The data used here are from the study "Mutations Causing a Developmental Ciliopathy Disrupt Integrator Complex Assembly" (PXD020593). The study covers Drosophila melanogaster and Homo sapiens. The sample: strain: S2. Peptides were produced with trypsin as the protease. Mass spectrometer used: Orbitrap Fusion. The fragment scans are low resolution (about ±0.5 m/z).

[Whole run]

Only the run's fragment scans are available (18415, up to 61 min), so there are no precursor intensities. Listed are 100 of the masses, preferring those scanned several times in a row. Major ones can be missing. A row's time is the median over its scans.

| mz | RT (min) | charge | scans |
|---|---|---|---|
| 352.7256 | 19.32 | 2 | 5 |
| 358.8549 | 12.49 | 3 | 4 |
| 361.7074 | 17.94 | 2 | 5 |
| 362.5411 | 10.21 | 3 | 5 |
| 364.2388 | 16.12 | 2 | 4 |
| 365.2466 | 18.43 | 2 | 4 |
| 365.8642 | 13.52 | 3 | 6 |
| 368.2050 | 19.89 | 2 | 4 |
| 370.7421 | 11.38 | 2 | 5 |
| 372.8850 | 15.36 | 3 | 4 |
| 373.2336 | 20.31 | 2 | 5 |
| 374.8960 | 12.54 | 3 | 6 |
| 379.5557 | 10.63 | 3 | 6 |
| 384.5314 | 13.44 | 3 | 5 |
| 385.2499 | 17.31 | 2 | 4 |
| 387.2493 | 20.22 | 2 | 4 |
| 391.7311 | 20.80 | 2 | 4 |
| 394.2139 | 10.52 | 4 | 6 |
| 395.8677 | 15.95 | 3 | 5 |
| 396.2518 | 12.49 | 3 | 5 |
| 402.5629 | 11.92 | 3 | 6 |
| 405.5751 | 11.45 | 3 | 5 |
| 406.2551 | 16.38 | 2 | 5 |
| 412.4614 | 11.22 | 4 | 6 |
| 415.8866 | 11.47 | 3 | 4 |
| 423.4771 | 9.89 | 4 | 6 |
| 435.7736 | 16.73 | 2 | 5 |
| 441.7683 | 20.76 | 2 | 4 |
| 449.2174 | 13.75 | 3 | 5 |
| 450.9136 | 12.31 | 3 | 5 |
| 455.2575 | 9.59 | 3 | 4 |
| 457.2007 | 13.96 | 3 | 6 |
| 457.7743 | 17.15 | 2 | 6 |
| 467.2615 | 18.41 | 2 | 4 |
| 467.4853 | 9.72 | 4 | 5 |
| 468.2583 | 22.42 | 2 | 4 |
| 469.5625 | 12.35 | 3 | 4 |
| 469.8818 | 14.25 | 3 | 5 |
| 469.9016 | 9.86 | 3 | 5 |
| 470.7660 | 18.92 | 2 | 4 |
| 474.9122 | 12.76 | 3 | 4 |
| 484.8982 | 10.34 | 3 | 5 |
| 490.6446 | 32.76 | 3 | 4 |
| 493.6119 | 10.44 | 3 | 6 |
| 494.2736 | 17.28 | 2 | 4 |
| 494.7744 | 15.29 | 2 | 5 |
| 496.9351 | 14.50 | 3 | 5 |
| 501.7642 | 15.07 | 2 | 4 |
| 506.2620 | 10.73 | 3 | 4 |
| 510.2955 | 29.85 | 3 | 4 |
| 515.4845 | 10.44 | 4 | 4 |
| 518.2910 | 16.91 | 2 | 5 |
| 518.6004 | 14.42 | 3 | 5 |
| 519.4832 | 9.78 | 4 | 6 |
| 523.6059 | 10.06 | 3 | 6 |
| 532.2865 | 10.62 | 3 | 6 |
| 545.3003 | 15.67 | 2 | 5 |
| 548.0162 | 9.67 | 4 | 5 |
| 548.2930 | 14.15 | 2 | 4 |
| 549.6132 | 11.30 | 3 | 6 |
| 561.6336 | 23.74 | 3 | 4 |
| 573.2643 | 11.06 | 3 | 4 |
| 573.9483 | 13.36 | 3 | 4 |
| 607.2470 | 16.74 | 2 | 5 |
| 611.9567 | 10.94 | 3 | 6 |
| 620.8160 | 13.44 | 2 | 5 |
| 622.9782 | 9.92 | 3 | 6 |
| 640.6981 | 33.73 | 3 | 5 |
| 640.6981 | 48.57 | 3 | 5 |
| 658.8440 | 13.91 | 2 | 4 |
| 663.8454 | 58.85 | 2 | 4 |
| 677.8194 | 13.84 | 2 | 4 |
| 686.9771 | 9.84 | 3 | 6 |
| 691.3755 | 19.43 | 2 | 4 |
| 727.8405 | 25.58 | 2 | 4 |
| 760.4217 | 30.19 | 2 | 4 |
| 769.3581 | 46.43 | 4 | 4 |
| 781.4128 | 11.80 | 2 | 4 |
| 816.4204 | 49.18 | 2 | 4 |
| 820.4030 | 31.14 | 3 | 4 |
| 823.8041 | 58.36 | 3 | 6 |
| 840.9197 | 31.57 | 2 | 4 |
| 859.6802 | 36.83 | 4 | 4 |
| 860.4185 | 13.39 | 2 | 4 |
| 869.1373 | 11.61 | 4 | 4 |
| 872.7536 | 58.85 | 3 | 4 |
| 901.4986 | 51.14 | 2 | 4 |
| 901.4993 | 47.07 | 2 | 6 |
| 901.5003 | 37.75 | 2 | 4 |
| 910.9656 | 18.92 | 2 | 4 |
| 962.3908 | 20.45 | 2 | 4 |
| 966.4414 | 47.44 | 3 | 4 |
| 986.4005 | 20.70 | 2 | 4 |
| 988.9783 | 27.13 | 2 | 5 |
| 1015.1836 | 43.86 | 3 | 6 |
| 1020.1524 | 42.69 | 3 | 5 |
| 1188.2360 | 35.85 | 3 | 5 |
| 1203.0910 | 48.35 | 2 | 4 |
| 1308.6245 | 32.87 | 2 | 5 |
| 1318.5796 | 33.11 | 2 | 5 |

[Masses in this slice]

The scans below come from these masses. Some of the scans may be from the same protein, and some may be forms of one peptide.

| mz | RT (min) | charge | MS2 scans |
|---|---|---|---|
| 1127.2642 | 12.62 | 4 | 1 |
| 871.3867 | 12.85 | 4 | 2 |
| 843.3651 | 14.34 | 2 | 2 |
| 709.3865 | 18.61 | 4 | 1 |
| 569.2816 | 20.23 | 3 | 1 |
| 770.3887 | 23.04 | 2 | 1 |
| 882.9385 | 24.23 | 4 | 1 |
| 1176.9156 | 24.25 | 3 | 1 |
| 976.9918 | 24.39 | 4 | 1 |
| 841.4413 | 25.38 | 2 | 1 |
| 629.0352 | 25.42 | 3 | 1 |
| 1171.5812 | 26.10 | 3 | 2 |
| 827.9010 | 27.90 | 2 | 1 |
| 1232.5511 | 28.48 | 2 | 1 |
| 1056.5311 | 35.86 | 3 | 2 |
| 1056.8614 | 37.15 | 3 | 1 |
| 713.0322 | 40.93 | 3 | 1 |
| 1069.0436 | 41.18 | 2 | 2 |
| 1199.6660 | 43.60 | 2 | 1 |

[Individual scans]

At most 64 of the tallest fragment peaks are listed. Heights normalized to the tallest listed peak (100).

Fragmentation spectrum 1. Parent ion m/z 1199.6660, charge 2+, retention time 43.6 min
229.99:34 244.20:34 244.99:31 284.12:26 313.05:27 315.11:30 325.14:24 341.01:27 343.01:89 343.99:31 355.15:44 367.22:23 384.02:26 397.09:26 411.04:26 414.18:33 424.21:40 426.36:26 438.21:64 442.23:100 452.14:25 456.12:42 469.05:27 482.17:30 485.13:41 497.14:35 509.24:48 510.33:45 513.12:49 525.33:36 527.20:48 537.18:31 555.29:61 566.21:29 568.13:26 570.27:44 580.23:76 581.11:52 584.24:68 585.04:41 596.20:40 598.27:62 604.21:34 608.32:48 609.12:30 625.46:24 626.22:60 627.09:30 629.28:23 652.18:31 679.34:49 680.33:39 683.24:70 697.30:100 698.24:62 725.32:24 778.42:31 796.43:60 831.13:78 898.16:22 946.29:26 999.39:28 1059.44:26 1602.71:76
Identified fragments: y5 (604.21), y8 (946.29), y9 (1059.44), y14 (1602.71), b5 (442.23), b6 (555.29), b7 (626.22), b8 (697.30), b9 (796.43), b5-H2O (424.21), b6-H2O (537.18), b7-H2O (608.32), b8-H2O (679.34), b9-H2O (778.42), a3 (244.20), a5 (414.18), a6 (527.20), a7 (598.27), b7 iso1 (627.09)
Leading candidate: VTAGLIAAVPFVAEIDNLLESQK
Probability correct: 90%
Alternative assignments: none
Source protein: Integrator complex subunit 4 (IntS4, Q9W3E1)

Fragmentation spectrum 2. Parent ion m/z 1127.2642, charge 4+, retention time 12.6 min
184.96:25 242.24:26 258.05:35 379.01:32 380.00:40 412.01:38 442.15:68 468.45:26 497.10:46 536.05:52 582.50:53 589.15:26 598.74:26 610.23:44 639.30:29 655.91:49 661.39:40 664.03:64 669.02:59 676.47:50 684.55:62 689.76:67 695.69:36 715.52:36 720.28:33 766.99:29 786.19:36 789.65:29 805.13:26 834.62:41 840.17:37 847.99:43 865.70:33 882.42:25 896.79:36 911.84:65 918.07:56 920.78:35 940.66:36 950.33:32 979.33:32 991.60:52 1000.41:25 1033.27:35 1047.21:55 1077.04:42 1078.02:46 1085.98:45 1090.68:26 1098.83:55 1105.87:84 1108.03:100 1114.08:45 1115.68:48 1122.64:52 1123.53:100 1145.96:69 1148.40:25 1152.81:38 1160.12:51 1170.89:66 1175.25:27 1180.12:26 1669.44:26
Identified fragments: y5 (610.23), y18+++ (766.99), b2 (184.96), b4 (442.15), b11++ (655.91), b14++ (847.99), b15++ (911.84), a6 (639.30), prec-H2O++++ (1122.64)
Leading candidate: SPQEPQHHQLQQQQQQQQQHNQQQQQQNTYYDFNSK isolated at M+1
Probability correct: 40%
Alternative assignments: SPQEPQHHQLQQQQQQQQQHNQQQQQQN[Deamidated]TYYDFNSK 10%
Source protein: Uncharacterized protein, isoform C (Dmel\CG17233, Q9VWA0), if the peptide is right

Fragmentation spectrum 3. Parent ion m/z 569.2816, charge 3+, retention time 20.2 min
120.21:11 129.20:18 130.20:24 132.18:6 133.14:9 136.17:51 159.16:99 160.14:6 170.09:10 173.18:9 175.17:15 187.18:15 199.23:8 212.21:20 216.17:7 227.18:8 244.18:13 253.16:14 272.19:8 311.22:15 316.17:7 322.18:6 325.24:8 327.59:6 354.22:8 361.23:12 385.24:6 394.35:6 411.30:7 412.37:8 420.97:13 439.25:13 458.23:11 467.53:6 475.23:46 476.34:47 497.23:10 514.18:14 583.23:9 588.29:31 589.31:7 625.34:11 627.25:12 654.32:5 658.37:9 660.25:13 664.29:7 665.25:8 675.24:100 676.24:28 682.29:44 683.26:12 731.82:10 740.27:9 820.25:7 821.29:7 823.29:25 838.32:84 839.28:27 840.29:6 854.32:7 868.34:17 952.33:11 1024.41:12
Identified fragments: y1 (175.17), y3 (361.23), y4 (475.23), y5 (588.29), y6 (675.24), y7 (838.32), y8 (1024.41), y12++ (731.82), b2 (244.18), b5 (583.23), b6 (682.29), b7 (868.34), y4-NH3 (458.23), y6-NH3 (658.37), b3-H2O (354.22), b6-NH3 (665.25), a2 (216.17), a6 (654.32), immonium Y (136.17), immonium W (159.16), y5 iso1 (589.31), y6 iso1 (676.24), b6 iso1 (683.26), y7 iso1 (839.28)
Leading candidate: DQKPNVWYSLNGER
Probability correct: 99%
Alternative assignments: none
Source protein: Eukaryotic translation initiation factor 3 subunit I (eIF3i, O02195)

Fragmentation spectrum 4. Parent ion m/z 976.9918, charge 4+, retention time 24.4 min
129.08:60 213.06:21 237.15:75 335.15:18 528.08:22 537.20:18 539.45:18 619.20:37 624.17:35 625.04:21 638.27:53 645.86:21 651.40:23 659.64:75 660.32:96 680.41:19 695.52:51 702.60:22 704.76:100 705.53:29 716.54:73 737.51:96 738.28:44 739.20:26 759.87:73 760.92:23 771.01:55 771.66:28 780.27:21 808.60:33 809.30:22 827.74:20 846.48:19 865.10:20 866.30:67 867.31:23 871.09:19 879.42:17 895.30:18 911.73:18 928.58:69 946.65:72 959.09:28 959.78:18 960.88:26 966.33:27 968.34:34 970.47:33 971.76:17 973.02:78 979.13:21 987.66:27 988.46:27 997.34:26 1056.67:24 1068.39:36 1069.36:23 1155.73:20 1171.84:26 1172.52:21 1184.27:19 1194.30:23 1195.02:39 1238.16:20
Identified fragments: y3 (335.15), y5 (537.20), y6 (638.27), y7 (737.51), y8 (866.30), y9 (997.34), y10 (1068.39), y19++ (966.33), y23++ (1194.30), y34+++ (1171.84), b11++ (624.17), b13++ (716.54), b14++ (759.87), b16++ (865.10), b19++ (1056.67), b19+++ (704.76), b21++ (1155.73), b21+++ (771.01), b23+++ (827.74), b24+++ (846.48), b27+++ (946.65), b28+++ (970.47), y1-H2O (129.08), b18-H2O++ (979.13), a2 (237.15), b15++ or b22+++ (808.60), y8 iso1 (867.31), y10 iso1 (1069.36)
Leading candidate: TYKTERPVNSAAISPIMDHVVLGGGQDAMEVTTTSTK
Probability correct: 99%
Alternative assignments: none
Source protein: Eukaryotic translation initiation factor 3 subunit I (eIF3i, O02195)

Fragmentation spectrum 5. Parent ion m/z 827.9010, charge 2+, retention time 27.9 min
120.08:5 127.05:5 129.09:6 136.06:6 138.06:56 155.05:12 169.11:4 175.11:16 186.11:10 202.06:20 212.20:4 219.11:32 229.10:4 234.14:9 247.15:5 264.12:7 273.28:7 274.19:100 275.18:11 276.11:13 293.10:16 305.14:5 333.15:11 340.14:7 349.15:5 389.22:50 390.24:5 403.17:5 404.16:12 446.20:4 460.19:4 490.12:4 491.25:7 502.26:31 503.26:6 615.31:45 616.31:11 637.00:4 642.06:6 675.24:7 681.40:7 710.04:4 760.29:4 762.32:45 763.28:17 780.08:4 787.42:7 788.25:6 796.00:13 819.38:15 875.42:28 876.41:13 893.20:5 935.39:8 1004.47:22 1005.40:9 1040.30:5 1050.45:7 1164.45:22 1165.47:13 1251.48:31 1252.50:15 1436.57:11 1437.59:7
Identified fragments: y1 (175.11), y2 (274.19), y3 (389.22), y4 (502.26), y5 (615.31), y6 (762.32), y7 (875.42), y8 (1004.47), y9 (1164.45), y10 (1251.48), y12 (1436.57), b2 (219.11), b3 (276.11), b4 (404.16), b5 (491.25), b8 (893.20), b9 (1040.30), y11-H2O++ (681.40), b2-NH3 (202.06), immonium F (120.08), y3 iso1 (390.24), y4 iso1 (503.26), y5 iso1 (616.31), y6 iso1 (763.28), y7 iso1 (876.41), y8 iso1 (1005.40), y9 iso1 (1165.47), y10 iso1 (1252.50), y12 iso1 (1437.59)
Leading candidate: AM[Oxidation]GQSC[Carbamidomethyl]ELFLIDVR
Probability correct: 99%
Alternative assignments: none
Source protein: Eukaryotic translation initiation factor 3 subunit I (eIF3i, O02195)

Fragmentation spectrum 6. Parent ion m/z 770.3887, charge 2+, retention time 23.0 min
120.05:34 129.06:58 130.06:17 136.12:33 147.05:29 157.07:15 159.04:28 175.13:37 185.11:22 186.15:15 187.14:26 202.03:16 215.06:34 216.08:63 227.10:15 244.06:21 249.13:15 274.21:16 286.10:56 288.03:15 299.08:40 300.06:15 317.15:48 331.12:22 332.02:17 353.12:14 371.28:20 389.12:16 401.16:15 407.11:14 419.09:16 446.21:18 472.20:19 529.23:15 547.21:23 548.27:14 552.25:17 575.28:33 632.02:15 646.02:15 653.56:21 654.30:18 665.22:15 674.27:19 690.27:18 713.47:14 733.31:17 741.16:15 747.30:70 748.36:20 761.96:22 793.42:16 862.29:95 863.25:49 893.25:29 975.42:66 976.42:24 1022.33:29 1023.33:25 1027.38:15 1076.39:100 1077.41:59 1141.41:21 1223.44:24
Identified fragments: y1 (175.13), y2 (274.21), y5 (575.28), y6 (690.27), y7 (747.30), y8 (862.29), y9 (975.42), y10 (1076.39), y11 (1223.44), b2 (216.08), b3 (317.15), b7 (793.42), y1-H2O (157.07), b3-H2O (299.08), b4-H2O (446.21), b5-H2O (547.21), immonium F (120.05), y7 iso1 (748.36), y8 iso1 (863.25), y9 iso1 (976.42), y10 iso1 (1077.41)
Leading candidate: TNTFTIDGDSTLVR
Probability correct: 99%
Alternative assignments: none
Source protein: Grip71 (Grip71, Q9VJ57)

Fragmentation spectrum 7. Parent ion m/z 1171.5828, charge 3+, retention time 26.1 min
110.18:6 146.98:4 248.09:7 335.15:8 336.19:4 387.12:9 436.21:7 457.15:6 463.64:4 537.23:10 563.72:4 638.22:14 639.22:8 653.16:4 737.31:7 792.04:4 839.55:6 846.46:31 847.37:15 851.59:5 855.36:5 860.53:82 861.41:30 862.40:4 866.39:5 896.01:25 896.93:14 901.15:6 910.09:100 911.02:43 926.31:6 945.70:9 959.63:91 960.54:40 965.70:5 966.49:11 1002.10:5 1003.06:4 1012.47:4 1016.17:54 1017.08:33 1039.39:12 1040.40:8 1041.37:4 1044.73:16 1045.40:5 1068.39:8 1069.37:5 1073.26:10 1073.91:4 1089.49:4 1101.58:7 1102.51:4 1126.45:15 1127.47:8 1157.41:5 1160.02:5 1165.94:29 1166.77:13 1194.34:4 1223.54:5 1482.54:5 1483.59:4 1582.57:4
Against scan 4, the neutral mass is about 392.21 Da lighter. Recurring here: scan 4's y3, y5, y6, y7, y8 and y10. Moved by the same mass, divided by the ion's charge: that scan's b14++ to 563.72 (b11++ here), b19++ to 860.53 (b16++ here), b21++ to 959.63 (b18++ here).
Identified fragments: y1 (146.98), y2 (248.09), y3 (335.15), y4 (436.21), y5 (537.23), y6 (638.22), y7 (737.31), y8 (866.39), y10 (1068.39), y15 (1482.54), b3 (387.12), b8 (855.36), b9 (926.31), b9++ (463.64), b10 (1039.39), b11 (1126.45), b11++ (563.72), b12 (1223.54), b15 (1582.57), b15++ (792.04), b16++ (860.53), b17++ (910.09), b18++ (959.63), b19++ (1016.17), b20++ (1044.73), b21++ (1073.26), b22++ (1101.58), b10 iso1 (1040.40), y10 iso1 (1069.37), b11 iso1 (1127.47), y15 iso1 (1483.59)
Leading candidate: TERPVNSAAISPIMDHVVLGGGQDAMEVTTTSTK
Probability correct: 99%
Alternative assignments: none
Source protein: Eukaryotic translation initiation factor 3 subunit I (eIF3i, O02195)

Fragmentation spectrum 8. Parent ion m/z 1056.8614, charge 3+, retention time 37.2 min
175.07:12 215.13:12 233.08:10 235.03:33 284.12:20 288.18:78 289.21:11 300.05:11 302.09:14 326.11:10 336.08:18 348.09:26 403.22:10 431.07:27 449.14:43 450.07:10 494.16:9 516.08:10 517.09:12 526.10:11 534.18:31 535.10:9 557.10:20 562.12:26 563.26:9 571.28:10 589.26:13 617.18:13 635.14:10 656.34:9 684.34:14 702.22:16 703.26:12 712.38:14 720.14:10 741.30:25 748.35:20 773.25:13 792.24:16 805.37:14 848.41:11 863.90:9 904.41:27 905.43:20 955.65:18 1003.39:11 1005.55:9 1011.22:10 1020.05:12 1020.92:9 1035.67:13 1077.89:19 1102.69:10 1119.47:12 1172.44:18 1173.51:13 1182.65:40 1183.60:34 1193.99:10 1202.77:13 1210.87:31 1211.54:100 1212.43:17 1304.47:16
Identified fragments: y1 (175.07), y2 (288.18), y3 (403.22), y4 (589.26), y5 (702.22), y6 (773.25), y10 (1172.44), y13++ (741.30), y14++ (792.24), y15++ (848.41), y17++ (955.65), y18++ (1020.05), y19++ (1077.89), y21++ (1182.65), y22++ (1211.54), y23++ (1304.47), b2 (215.13), b3 (302.09), b4 (449.14), b5 (562.12), b6 (748.35), b7 (805.37), y4-H2O (571.28), y5-H2O (684.34), b3-H2O (284.12), b4-H2O (431.07), a5 (534.18), b4 iso1 (450.07), b5 iso1 (563.26), y10 iso1 (1173.51)
Leading candidate: ITSM[Oxidation]LWGPLDETIITGHDN[Deamidated]GNIAIWDIR
Probability correct: 75%
Alternative assignments: ITSM[Oxidation]LWGPLDETIITGHDNGN[Deamidated]IAIWDIR 15%
Localization is not certain.
Source protein: Eukaryotic translation initiation factor 3 subunit I (eIF3i, O02195)

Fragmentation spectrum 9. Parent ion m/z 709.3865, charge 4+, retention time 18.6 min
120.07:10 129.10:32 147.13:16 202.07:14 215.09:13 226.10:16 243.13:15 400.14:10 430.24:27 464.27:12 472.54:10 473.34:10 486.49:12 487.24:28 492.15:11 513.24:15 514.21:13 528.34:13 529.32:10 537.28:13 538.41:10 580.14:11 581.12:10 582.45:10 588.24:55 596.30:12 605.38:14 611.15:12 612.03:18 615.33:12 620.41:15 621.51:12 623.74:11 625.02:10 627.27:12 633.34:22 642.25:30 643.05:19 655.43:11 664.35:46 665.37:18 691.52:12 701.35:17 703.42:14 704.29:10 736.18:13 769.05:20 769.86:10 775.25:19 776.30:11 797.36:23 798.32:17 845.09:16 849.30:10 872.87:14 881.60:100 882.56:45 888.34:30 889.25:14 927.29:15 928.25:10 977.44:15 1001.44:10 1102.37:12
Identified fragments: y1 (147.13), y7 (797.36), y11++ (625.02), y14++ (769.05), y14+++ (513.24), y16++ (881.60), y16+++ (588.24), y23+++ (845.09), b2 (202.07), b4 (400.14), b5 (537.28), b8++ (430.24), y1-H2O (129.10)
Leading candidate: NSTPHHANITPQSSNPLLKPQQLLAK
Probability correct: 90%
Alternative assignments: none
Source protein: Grip71 (Grip71, Q9VJ57)

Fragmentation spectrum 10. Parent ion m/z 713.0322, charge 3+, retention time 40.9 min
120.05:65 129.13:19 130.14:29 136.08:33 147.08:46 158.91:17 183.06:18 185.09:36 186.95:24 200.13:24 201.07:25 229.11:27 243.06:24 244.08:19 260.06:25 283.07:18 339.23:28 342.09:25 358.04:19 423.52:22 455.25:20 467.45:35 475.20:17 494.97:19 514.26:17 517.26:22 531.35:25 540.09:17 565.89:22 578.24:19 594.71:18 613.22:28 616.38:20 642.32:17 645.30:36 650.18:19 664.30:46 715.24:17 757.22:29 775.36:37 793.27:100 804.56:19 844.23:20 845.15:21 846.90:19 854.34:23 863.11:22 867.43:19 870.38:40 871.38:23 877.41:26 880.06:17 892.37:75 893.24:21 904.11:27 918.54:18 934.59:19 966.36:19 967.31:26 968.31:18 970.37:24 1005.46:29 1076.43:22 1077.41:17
Identified fragments: y1 (147.08), y2 (260.06), y5 (517.26), y6 (664.30), y7 (793.27), y8 (892.37), y9 (1005.46), y10 (1076.43), b7 (715.24), b10++ (531.35), b17++ (904.11), y2-NH3 (243.06), y7-H2O (775.36), immonium F (120.05), y8 iso1 (893.24), y10 iso1 (1077.41)
Leading candidate: LGEDNSVFAQALVEFGEALK
Probability correct: 99%
Alternative assignments: none
Source protein: Endophilin-A (EndoA, Q8T390)

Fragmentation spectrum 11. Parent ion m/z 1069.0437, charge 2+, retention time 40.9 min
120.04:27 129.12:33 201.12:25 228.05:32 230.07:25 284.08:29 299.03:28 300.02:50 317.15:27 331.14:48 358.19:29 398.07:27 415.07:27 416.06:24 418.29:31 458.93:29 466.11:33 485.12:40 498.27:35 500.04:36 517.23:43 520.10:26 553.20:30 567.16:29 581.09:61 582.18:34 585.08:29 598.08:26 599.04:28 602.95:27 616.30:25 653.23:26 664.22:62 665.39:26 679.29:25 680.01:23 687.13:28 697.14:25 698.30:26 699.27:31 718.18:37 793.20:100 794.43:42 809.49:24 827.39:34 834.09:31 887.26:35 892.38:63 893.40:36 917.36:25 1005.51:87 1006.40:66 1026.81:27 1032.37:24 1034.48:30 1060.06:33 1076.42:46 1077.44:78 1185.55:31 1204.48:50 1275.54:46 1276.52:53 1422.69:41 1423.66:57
Same neutral mass as scan 10, in a different charge state and at about the same time. Recurring here: that scan's y5, y6, y7, y8, y9 and y10.
Identified fragments: y3 (331.14), y5 (517.23), y6 (664.22), y7 (793.20), y8 (892.38), y9 (1005.51), y10 (1076.42), y11 (1204.48), y11++ (602.95), y12 (1275.54), y13 (1422.69), b3 (300.02), b4 (415.07), b6 (616.30), y1-H2O (129.12), b6-H2O (598.08), b6-NH3 (599.04), b7-H2O (697.14), b7-NH3 (698.30), a7 (687.13), prec-H2O++ (1060.06), immonium F (120.04), y6 iso1 (665.39), y8 iso1 (893.40), y9 iso1 (1006.40)
Leading candidate: LGEDNSVFAQALVEFGEALK
Probability correct: 99%
Alternative assignments: none
Source protein: Endophilin-A (EndoA, Q8T390)

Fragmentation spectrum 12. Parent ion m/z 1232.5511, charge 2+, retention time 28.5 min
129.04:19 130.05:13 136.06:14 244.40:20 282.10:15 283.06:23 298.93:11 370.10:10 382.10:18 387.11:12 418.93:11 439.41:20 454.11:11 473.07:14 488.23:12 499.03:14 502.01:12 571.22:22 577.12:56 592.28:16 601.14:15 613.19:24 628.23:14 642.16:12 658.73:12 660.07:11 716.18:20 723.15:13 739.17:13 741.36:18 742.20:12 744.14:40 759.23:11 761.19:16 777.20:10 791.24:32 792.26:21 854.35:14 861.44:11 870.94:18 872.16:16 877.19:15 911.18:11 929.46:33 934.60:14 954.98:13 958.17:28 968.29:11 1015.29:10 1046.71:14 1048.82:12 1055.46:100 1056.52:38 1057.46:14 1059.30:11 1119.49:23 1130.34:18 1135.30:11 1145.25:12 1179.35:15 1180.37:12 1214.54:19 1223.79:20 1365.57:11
Identified fragments: y4 (577.12), y6 (791.24), y9 (1179.35), y10 (1365.57), y17++ (1015.29), b7 (744.14), b8-H2O (854.35), b9-H2O (911.18), a7 (716.18), y15++ or b9 (929.46), immonium Y (136.06), y9 iso1 (1180.37)
Leading candidate: LGTYDGHQGAVWC[Carbamidomethyl]LDVDWESR
Probability correct: 99%
Alternative assignments: none
Source protein: Eukaryotic translation initiation factor 3 subunit I (eIF3i, O02195)

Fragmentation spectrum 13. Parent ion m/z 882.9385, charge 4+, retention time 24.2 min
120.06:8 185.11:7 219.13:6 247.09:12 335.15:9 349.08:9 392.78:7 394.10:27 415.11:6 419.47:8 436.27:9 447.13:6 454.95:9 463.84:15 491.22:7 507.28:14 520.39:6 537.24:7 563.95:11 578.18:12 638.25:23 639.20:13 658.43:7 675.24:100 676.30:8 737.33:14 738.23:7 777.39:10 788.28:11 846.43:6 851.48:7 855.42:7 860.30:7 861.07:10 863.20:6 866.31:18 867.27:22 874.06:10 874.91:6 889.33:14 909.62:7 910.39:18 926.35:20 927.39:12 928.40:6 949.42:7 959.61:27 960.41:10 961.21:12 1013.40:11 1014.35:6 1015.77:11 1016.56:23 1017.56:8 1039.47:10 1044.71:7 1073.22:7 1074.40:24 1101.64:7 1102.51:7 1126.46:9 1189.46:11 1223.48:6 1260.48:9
Relative to scan 7, this peptide measures about 16.00 Da heavier. Shared peaks include scan 7's b21++, b22++, y3, y4, y5, y6, y7 and y8.
Identified fragments: y3 (335.15), y4 (436.27), y5 (537.24), y6 (638.25), y7 (737.33), y8 (866.31), y9 (1013.40), y9++ (507.28), b6++ (349.08), b7++ (392.78), b8 (855.42), b9 (926.35), b9++ (463.84), b10 (1039.47), b11 (1126.46), b11++ (563.95), b12 (1223.48), b16++ (860.30), b18++ (959.61), b20++ (1044.71), b21++ (1073.22), b22++ (1101.64), b23+++ (777.39), y30+++ or b19++ (1015.77), y6 iso1 (639.20), y7 iso1 (738.23), b9 iso1 (927.39), y9 iso1 (1014.35)
Leading candidate: TERPVNSAAISPIMDHVVLGGGQDAM[Oxidation]EVTTTSTK
Probability correct: 99%
Alternative assignments: none
Source protein: Eukaryotic translation initiation factor 3 subunit I (eIF3i, O02195)

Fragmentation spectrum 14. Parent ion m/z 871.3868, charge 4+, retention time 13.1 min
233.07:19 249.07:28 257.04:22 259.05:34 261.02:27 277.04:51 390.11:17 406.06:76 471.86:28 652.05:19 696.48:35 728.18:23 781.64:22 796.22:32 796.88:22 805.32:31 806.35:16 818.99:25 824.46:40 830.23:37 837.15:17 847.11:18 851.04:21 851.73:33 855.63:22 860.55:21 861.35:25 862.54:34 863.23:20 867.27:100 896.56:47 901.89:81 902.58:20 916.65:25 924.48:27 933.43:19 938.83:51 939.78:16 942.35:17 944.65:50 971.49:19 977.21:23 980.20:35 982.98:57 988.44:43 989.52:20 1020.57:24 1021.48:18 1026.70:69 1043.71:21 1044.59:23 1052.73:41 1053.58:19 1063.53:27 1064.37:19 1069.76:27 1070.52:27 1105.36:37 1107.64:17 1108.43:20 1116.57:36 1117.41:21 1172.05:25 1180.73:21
Identified fragments: y7 (805.32), y8 (942.35), y8++ (471.86), y9 (1070.52), y14++ (860.55), y16++ (988.44), y17++ (1052.73), y18++ (1116.57), y19++ (1180.73), y20+++ (830.23), y22+++ (901.89), y23+++ (944.65), y24+++ (982.98), y25+++ (1026.70), b2 (277.04), b3 (406.06), b5 (652.05), y18-H2O++ (1107.64), b2-H2O (259.05), b9-H2O (1105.36), a2 (249.07), y15++ or y8-H2O (924.48), y26+++ or b17-H2O++ (1069.76), y7 iso1 (806.35)
Leading candidate: M[Oxidation]EEMDQSQQQQQQQQHQQQQHGEIMLSR
Probability correct: 90%
Alternative assignments: MEEM[Oxidation]DQSQQQQQQQQHQQQQHGEIMLSR 10%
Localization is not certain.
Source protein: Box A-binding factor (srp, P52172)

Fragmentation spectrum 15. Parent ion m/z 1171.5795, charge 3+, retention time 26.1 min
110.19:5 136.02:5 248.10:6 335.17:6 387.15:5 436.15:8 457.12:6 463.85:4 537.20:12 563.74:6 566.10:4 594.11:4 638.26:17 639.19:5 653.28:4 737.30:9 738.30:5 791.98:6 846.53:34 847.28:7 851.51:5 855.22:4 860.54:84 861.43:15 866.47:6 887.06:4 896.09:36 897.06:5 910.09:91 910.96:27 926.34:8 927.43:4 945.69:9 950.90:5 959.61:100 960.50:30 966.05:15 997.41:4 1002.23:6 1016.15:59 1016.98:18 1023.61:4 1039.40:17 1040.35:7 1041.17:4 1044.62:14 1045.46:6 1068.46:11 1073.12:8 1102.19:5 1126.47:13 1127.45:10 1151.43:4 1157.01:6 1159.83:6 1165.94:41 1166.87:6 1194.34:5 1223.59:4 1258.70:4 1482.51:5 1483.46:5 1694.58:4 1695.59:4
The same precursor as scan 7 and at about the same time. Shared peaks include scan 7's y3, y4, y5, y6, y7, y8, y10 and y15.
Identified fragments: y2 (248.10), y3 (335.17), y4 (436.15), y5 (537.20), y6 (638.26), y7 (737.30), y8 (866.47), y9 (997.41), y10 (1068.46), y15 (1482.51), y19++ (966.05), y20++ (1023.61), b3 (387.15), b8 (855.22), b9 (926.34), b9++ (463.85), b10 (1039.40), b11 (1126.47), b11++ (563.74), b12 (1223.59), b15++ (791.98), b16++ (860.54), b17++ (910.09), b18++ (959.61), b19++ (1016.15), b20++ (1044.62), b21++ (1073.12), b25++ (1258.70), y6 iso1 (639.19), y7 iso1 (738.30), b9 iso1 (927.43), b10 iso1 (1040.35), b11 iso1 (1127.45), y15 iso1 (1483.46)
Leading candidate: TERPVNSAAISPIMDHVVLGGGQDAMEVTTTSTK
Probability correct: 99%
Alternative assignments: none
Source protein: Eukaryotic translation initiation factor 3 subunit I (eIF3i, O02195)

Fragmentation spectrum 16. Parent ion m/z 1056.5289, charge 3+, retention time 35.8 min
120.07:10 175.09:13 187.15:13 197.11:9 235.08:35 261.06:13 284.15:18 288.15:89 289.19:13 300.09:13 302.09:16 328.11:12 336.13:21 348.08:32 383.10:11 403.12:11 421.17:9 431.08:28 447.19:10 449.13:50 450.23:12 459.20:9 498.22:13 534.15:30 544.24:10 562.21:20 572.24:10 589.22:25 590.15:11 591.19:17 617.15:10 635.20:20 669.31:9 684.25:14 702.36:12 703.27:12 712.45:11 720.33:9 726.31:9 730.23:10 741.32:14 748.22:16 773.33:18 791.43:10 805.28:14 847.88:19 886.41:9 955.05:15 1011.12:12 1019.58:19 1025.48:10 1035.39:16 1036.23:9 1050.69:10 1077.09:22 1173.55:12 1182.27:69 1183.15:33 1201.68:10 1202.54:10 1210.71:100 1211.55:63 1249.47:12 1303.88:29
Identified fragments: y1 (175.09), y2 (288.15), y3 (403.12), y4 (589.22), y5 (702.36), y6 (773.33), y7 (886.41), y14++ (791.43), y15++ (847.88), y17++ (955.05), y18++ (1019.58), y19++ (1077.09), y21++ (1182.27), y22++ (1210.71), y23++ (1303.88), b3 (302.09), b4 (449.13), b5 (562.21), b6 (748.22), b7 (805.28), y4-NH3 (572.24), y22-H2O++ (1201.68), b3-H2O (284.15), b4-H2O (431.08), b5-H2O (544.24), b6-H2O (730.23), a2 (187.15), a4 (421.17), a6 (720.33), y12++ or y19-H2O+++ (712.45), prec-H2O+++ (1050.69), b4 iso1 (450.23), y4 iso1 (590.15)
Leading candidate: ITSM[Oxidation]LWGPLDETIITGHDNGNIAIWDIR
Probability correct: 99%
Alternative assignments: none
Source protein: Eukaryotic translation initiation factor 3 subunit I (eIF3i, O02195)

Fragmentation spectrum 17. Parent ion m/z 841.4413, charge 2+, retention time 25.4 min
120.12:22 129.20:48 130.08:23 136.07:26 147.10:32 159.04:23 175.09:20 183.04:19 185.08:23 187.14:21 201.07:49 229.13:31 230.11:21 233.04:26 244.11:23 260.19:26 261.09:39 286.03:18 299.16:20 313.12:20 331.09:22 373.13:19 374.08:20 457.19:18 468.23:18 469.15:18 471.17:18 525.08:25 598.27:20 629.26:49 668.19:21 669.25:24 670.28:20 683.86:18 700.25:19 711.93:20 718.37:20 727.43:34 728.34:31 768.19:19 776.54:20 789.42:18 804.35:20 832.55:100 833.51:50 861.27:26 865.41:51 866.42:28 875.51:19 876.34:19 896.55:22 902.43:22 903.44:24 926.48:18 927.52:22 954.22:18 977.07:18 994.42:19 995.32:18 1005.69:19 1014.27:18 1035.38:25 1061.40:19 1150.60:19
Identified fragments: y1 (147.10), y2 (260.19), y3 (373.13), y6 (629.26), y8 (865.41), y11 (1150.60), y13++ (683.86), y14++ (727.43), b2 (229.13), b9 (954.22), b7-H2O (700.25), a2 (201.07), b7 or y14-H2O++ (718.37), b10-H2O or y10 (1035.38), prec-H2O++ (832.55), y8 iso1 (866.42)
Leading candidate: EVSSEDAVHVAANLLK
Probability correct: 99%
Alternative assignments: none
Source protein: DNA repair protein XRCC1 (XRCC1, Q9UB07)

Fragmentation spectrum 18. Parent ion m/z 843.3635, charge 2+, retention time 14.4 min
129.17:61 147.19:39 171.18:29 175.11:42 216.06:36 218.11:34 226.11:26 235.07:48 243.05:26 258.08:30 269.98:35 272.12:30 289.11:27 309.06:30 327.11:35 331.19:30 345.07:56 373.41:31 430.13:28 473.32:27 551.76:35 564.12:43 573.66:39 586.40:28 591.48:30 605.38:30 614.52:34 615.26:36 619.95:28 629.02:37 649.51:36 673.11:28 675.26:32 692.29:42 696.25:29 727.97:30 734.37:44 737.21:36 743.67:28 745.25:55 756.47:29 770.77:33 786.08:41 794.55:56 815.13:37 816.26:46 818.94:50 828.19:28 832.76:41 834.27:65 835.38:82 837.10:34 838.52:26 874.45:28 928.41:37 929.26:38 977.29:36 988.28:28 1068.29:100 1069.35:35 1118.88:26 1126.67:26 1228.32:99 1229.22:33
Identified fragments: y2 (289.11), y5 (564.12), y6 (692.29), y9 (1068.29), y10 (1228.32), y13++ (756.47), b4 (345.07), y2-NH3 (272.12), b3-H2O (269.98), b4-H2O (327.11), a5 (430.13), y1 or b2 (175.11), prec-H2O++ (834.27), y9 iso1 (1069.35), y10 iso1 (1229.22)
Leading candidate: SSIGIC[Carbamidomethyl]C[Carbamidomethyl]TDQSTSNR
Probability correct: 99%
Alternative assignments: none
Source protein: Phenoloxidase-activating factor 2 (Dmel\CG9372, Q9VW19)

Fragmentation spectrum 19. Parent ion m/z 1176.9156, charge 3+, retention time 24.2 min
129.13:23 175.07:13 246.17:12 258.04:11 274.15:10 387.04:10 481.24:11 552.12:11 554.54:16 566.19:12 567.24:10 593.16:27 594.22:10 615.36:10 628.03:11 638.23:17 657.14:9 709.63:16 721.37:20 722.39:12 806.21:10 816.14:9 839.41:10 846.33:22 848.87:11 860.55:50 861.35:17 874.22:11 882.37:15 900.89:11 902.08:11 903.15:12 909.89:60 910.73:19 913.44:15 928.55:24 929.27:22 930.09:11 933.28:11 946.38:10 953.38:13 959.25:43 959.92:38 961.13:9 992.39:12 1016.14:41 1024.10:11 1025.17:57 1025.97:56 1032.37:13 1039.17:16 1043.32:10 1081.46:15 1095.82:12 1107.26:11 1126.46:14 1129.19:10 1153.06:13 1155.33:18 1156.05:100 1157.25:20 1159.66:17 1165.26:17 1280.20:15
The same neutral mass as scan 13, at another charge and at about the same time. Recurring here: that scan's b11, b16++, b18++ and y6.
Identified fragments: y6 (638.23), y14++ (721.37), b3 (387.04), b11 (1126.46), b16++ (860.55), b17++ (909.89), b18++ (959.25), y1-H2O (129.13), b19++ or y30+++ (1016.14)
Leading candidate: TERPVNSAAISPIMDHVVLGGGQDAM[Oxidation]EVTTTSTK
Probability correct: 90%
Alternative assignments: none
Source protein: Eukaryotic translation initiation factor 3 subunit I (eIF3i, O02195)

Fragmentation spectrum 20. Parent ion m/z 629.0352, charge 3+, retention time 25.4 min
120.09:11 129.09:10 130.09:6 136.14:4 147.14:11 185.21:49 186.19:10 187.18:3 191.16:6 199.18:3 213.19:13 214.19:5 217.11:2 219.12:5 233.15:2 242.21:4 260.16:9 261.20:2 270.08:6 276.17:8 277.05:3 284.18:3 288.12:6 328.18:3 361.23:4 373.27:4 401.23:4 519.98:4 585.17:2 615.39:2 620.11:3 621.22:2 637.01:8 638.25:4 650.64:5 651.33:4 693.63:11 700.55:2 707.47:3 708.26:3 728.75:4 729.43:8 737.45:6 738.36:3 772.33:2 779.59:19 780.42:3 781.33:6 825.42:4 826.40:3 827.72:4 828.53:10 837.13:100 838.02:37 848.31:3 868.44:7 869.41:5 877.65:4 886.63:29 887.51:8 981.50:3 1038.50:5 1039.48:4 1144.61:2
Identified fragments: y1 (147.14), y2 (260.16), y3 (373.27), y5 (615.39), y7 (825.42), y8 (981.50), y9 (1144.61), y10++ (637.01), y11++ (693.63), y12++ (729.43), y13++ (779.59), y14++ (837.13), y15++ (886.63), b2 (213.19), b3 (328.18), y1-H2O (129.09), a2 (185.21), immonium Y (136.14)
Leading candidate: IVDTAIQYRPLNQLLK
Probability correct: 99%
Alternative assignments: none
Source protein: DNA repair protein XRCC1 (XRCC1, Q9UB07)

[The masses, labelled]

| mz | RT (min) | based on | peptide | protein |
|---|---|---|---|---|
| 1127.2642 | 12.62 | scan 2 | SPQEPQHHQLQQQQQQQQQHNQQQQQQNTYYDFNSK isolated at M+1 (only a guess) | Uncharacterized protein, isoform C (Q9VWA0), if the peptide is right |
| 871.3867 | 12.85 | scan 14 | M[Oxidation]EEMDQSQQQQQQQQHQQQQHGEIMLSR (site uncertain) | srp |
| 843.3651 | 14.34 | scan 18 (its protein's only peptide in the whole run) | SSIGIC[Carbamidomethyl]C[Carbamidomethyl]TDQSTSNR | Phenoloxidase-activating factor 2 (Q9VW19) (rests on one peptide) |
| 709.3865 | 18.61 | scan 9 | NSTPHHANITPQSSNPLLKPQQLLAK | Grip71 |
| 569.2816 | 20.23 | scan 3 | DQKPNVWYSLNGER | eIF3i |
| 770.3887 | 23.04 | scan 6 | TNTFTIDGDSTLVR | Grip71 |
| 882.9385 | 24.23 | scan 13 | TERPVNSAAISPIMDHVVLGGGQDAM[Oxidation]EVTTTSTK | eIF3i |
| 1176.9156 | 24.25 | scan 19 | TERPVNSAAISPIMDHVVLGGGQDAM[Oxidation]EVTTTSTK | eIF3i |
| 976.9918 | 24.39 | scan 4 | TYKTERPVNSAAISPIMDHVVLGGGQDAMEVTTTSTK | eIF3i |
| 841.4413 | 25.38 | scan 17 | EVSSEDAVHVAANLLK | XRCC1 |
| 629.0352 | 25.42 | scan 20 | IVDTAIQYRPLNQLLK | XRCC1 |
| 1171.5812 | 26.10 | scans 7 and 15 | TERPVNSAAISPIMDHVVLGGGQDAMEVTTTSTK | eIF3i |
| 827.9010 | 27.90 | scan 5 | AM[Oxidation]GQSC[Carbamidomethyl]ELFLIDVR | eIF3i |
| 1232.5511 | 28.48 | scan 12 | LGTYDGHQGAVWC[Carbamidomethyl]LDVDWESR | eIF3i |
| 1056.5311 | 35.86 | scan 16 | ITSM[Oxidation]LWGPLDETIITGHDNGNIAIWDIR | eIF3i |
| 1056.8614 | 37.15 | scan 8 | ITSM[Oxidation]LWGPLDETIITGHDN[Deamidated]GNIAIWDIR (site uncertain) | eIF3i |
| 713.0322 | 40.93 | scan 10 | LGEDNSVFAQALVEFGEALK | EndoA |
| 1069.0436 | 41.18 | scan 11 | LGEDNSVFAQALVEFGEALK | EndoA |
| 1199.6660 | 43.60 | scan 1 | VTAGLIAAVPFVAEIDNLLESQK | IntS4 |

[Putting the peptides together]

- Scans 3, 4, 5, 7, 8, 12, 13, 15, 16 and 19: 6 peptides of Eukaryotic translation initiation factor 3 subunit I (eIF3i, O02195). These scans cover residues 31-65, 115-128, 150-177 and 227-263 of its 326 residues.
- Scans 6 and 9: 2 peptides of Grip71 (Grip71, Q9VJ57). These scans cover residues 154-167 and 512-537 of its 646 residues.
- Scans 17 and 20: 2 peptides of DNA repair protein XRCC1 (XRCC1, Q9UB07). These scans cover residues 11-26 and 411-426 of its 614 residues.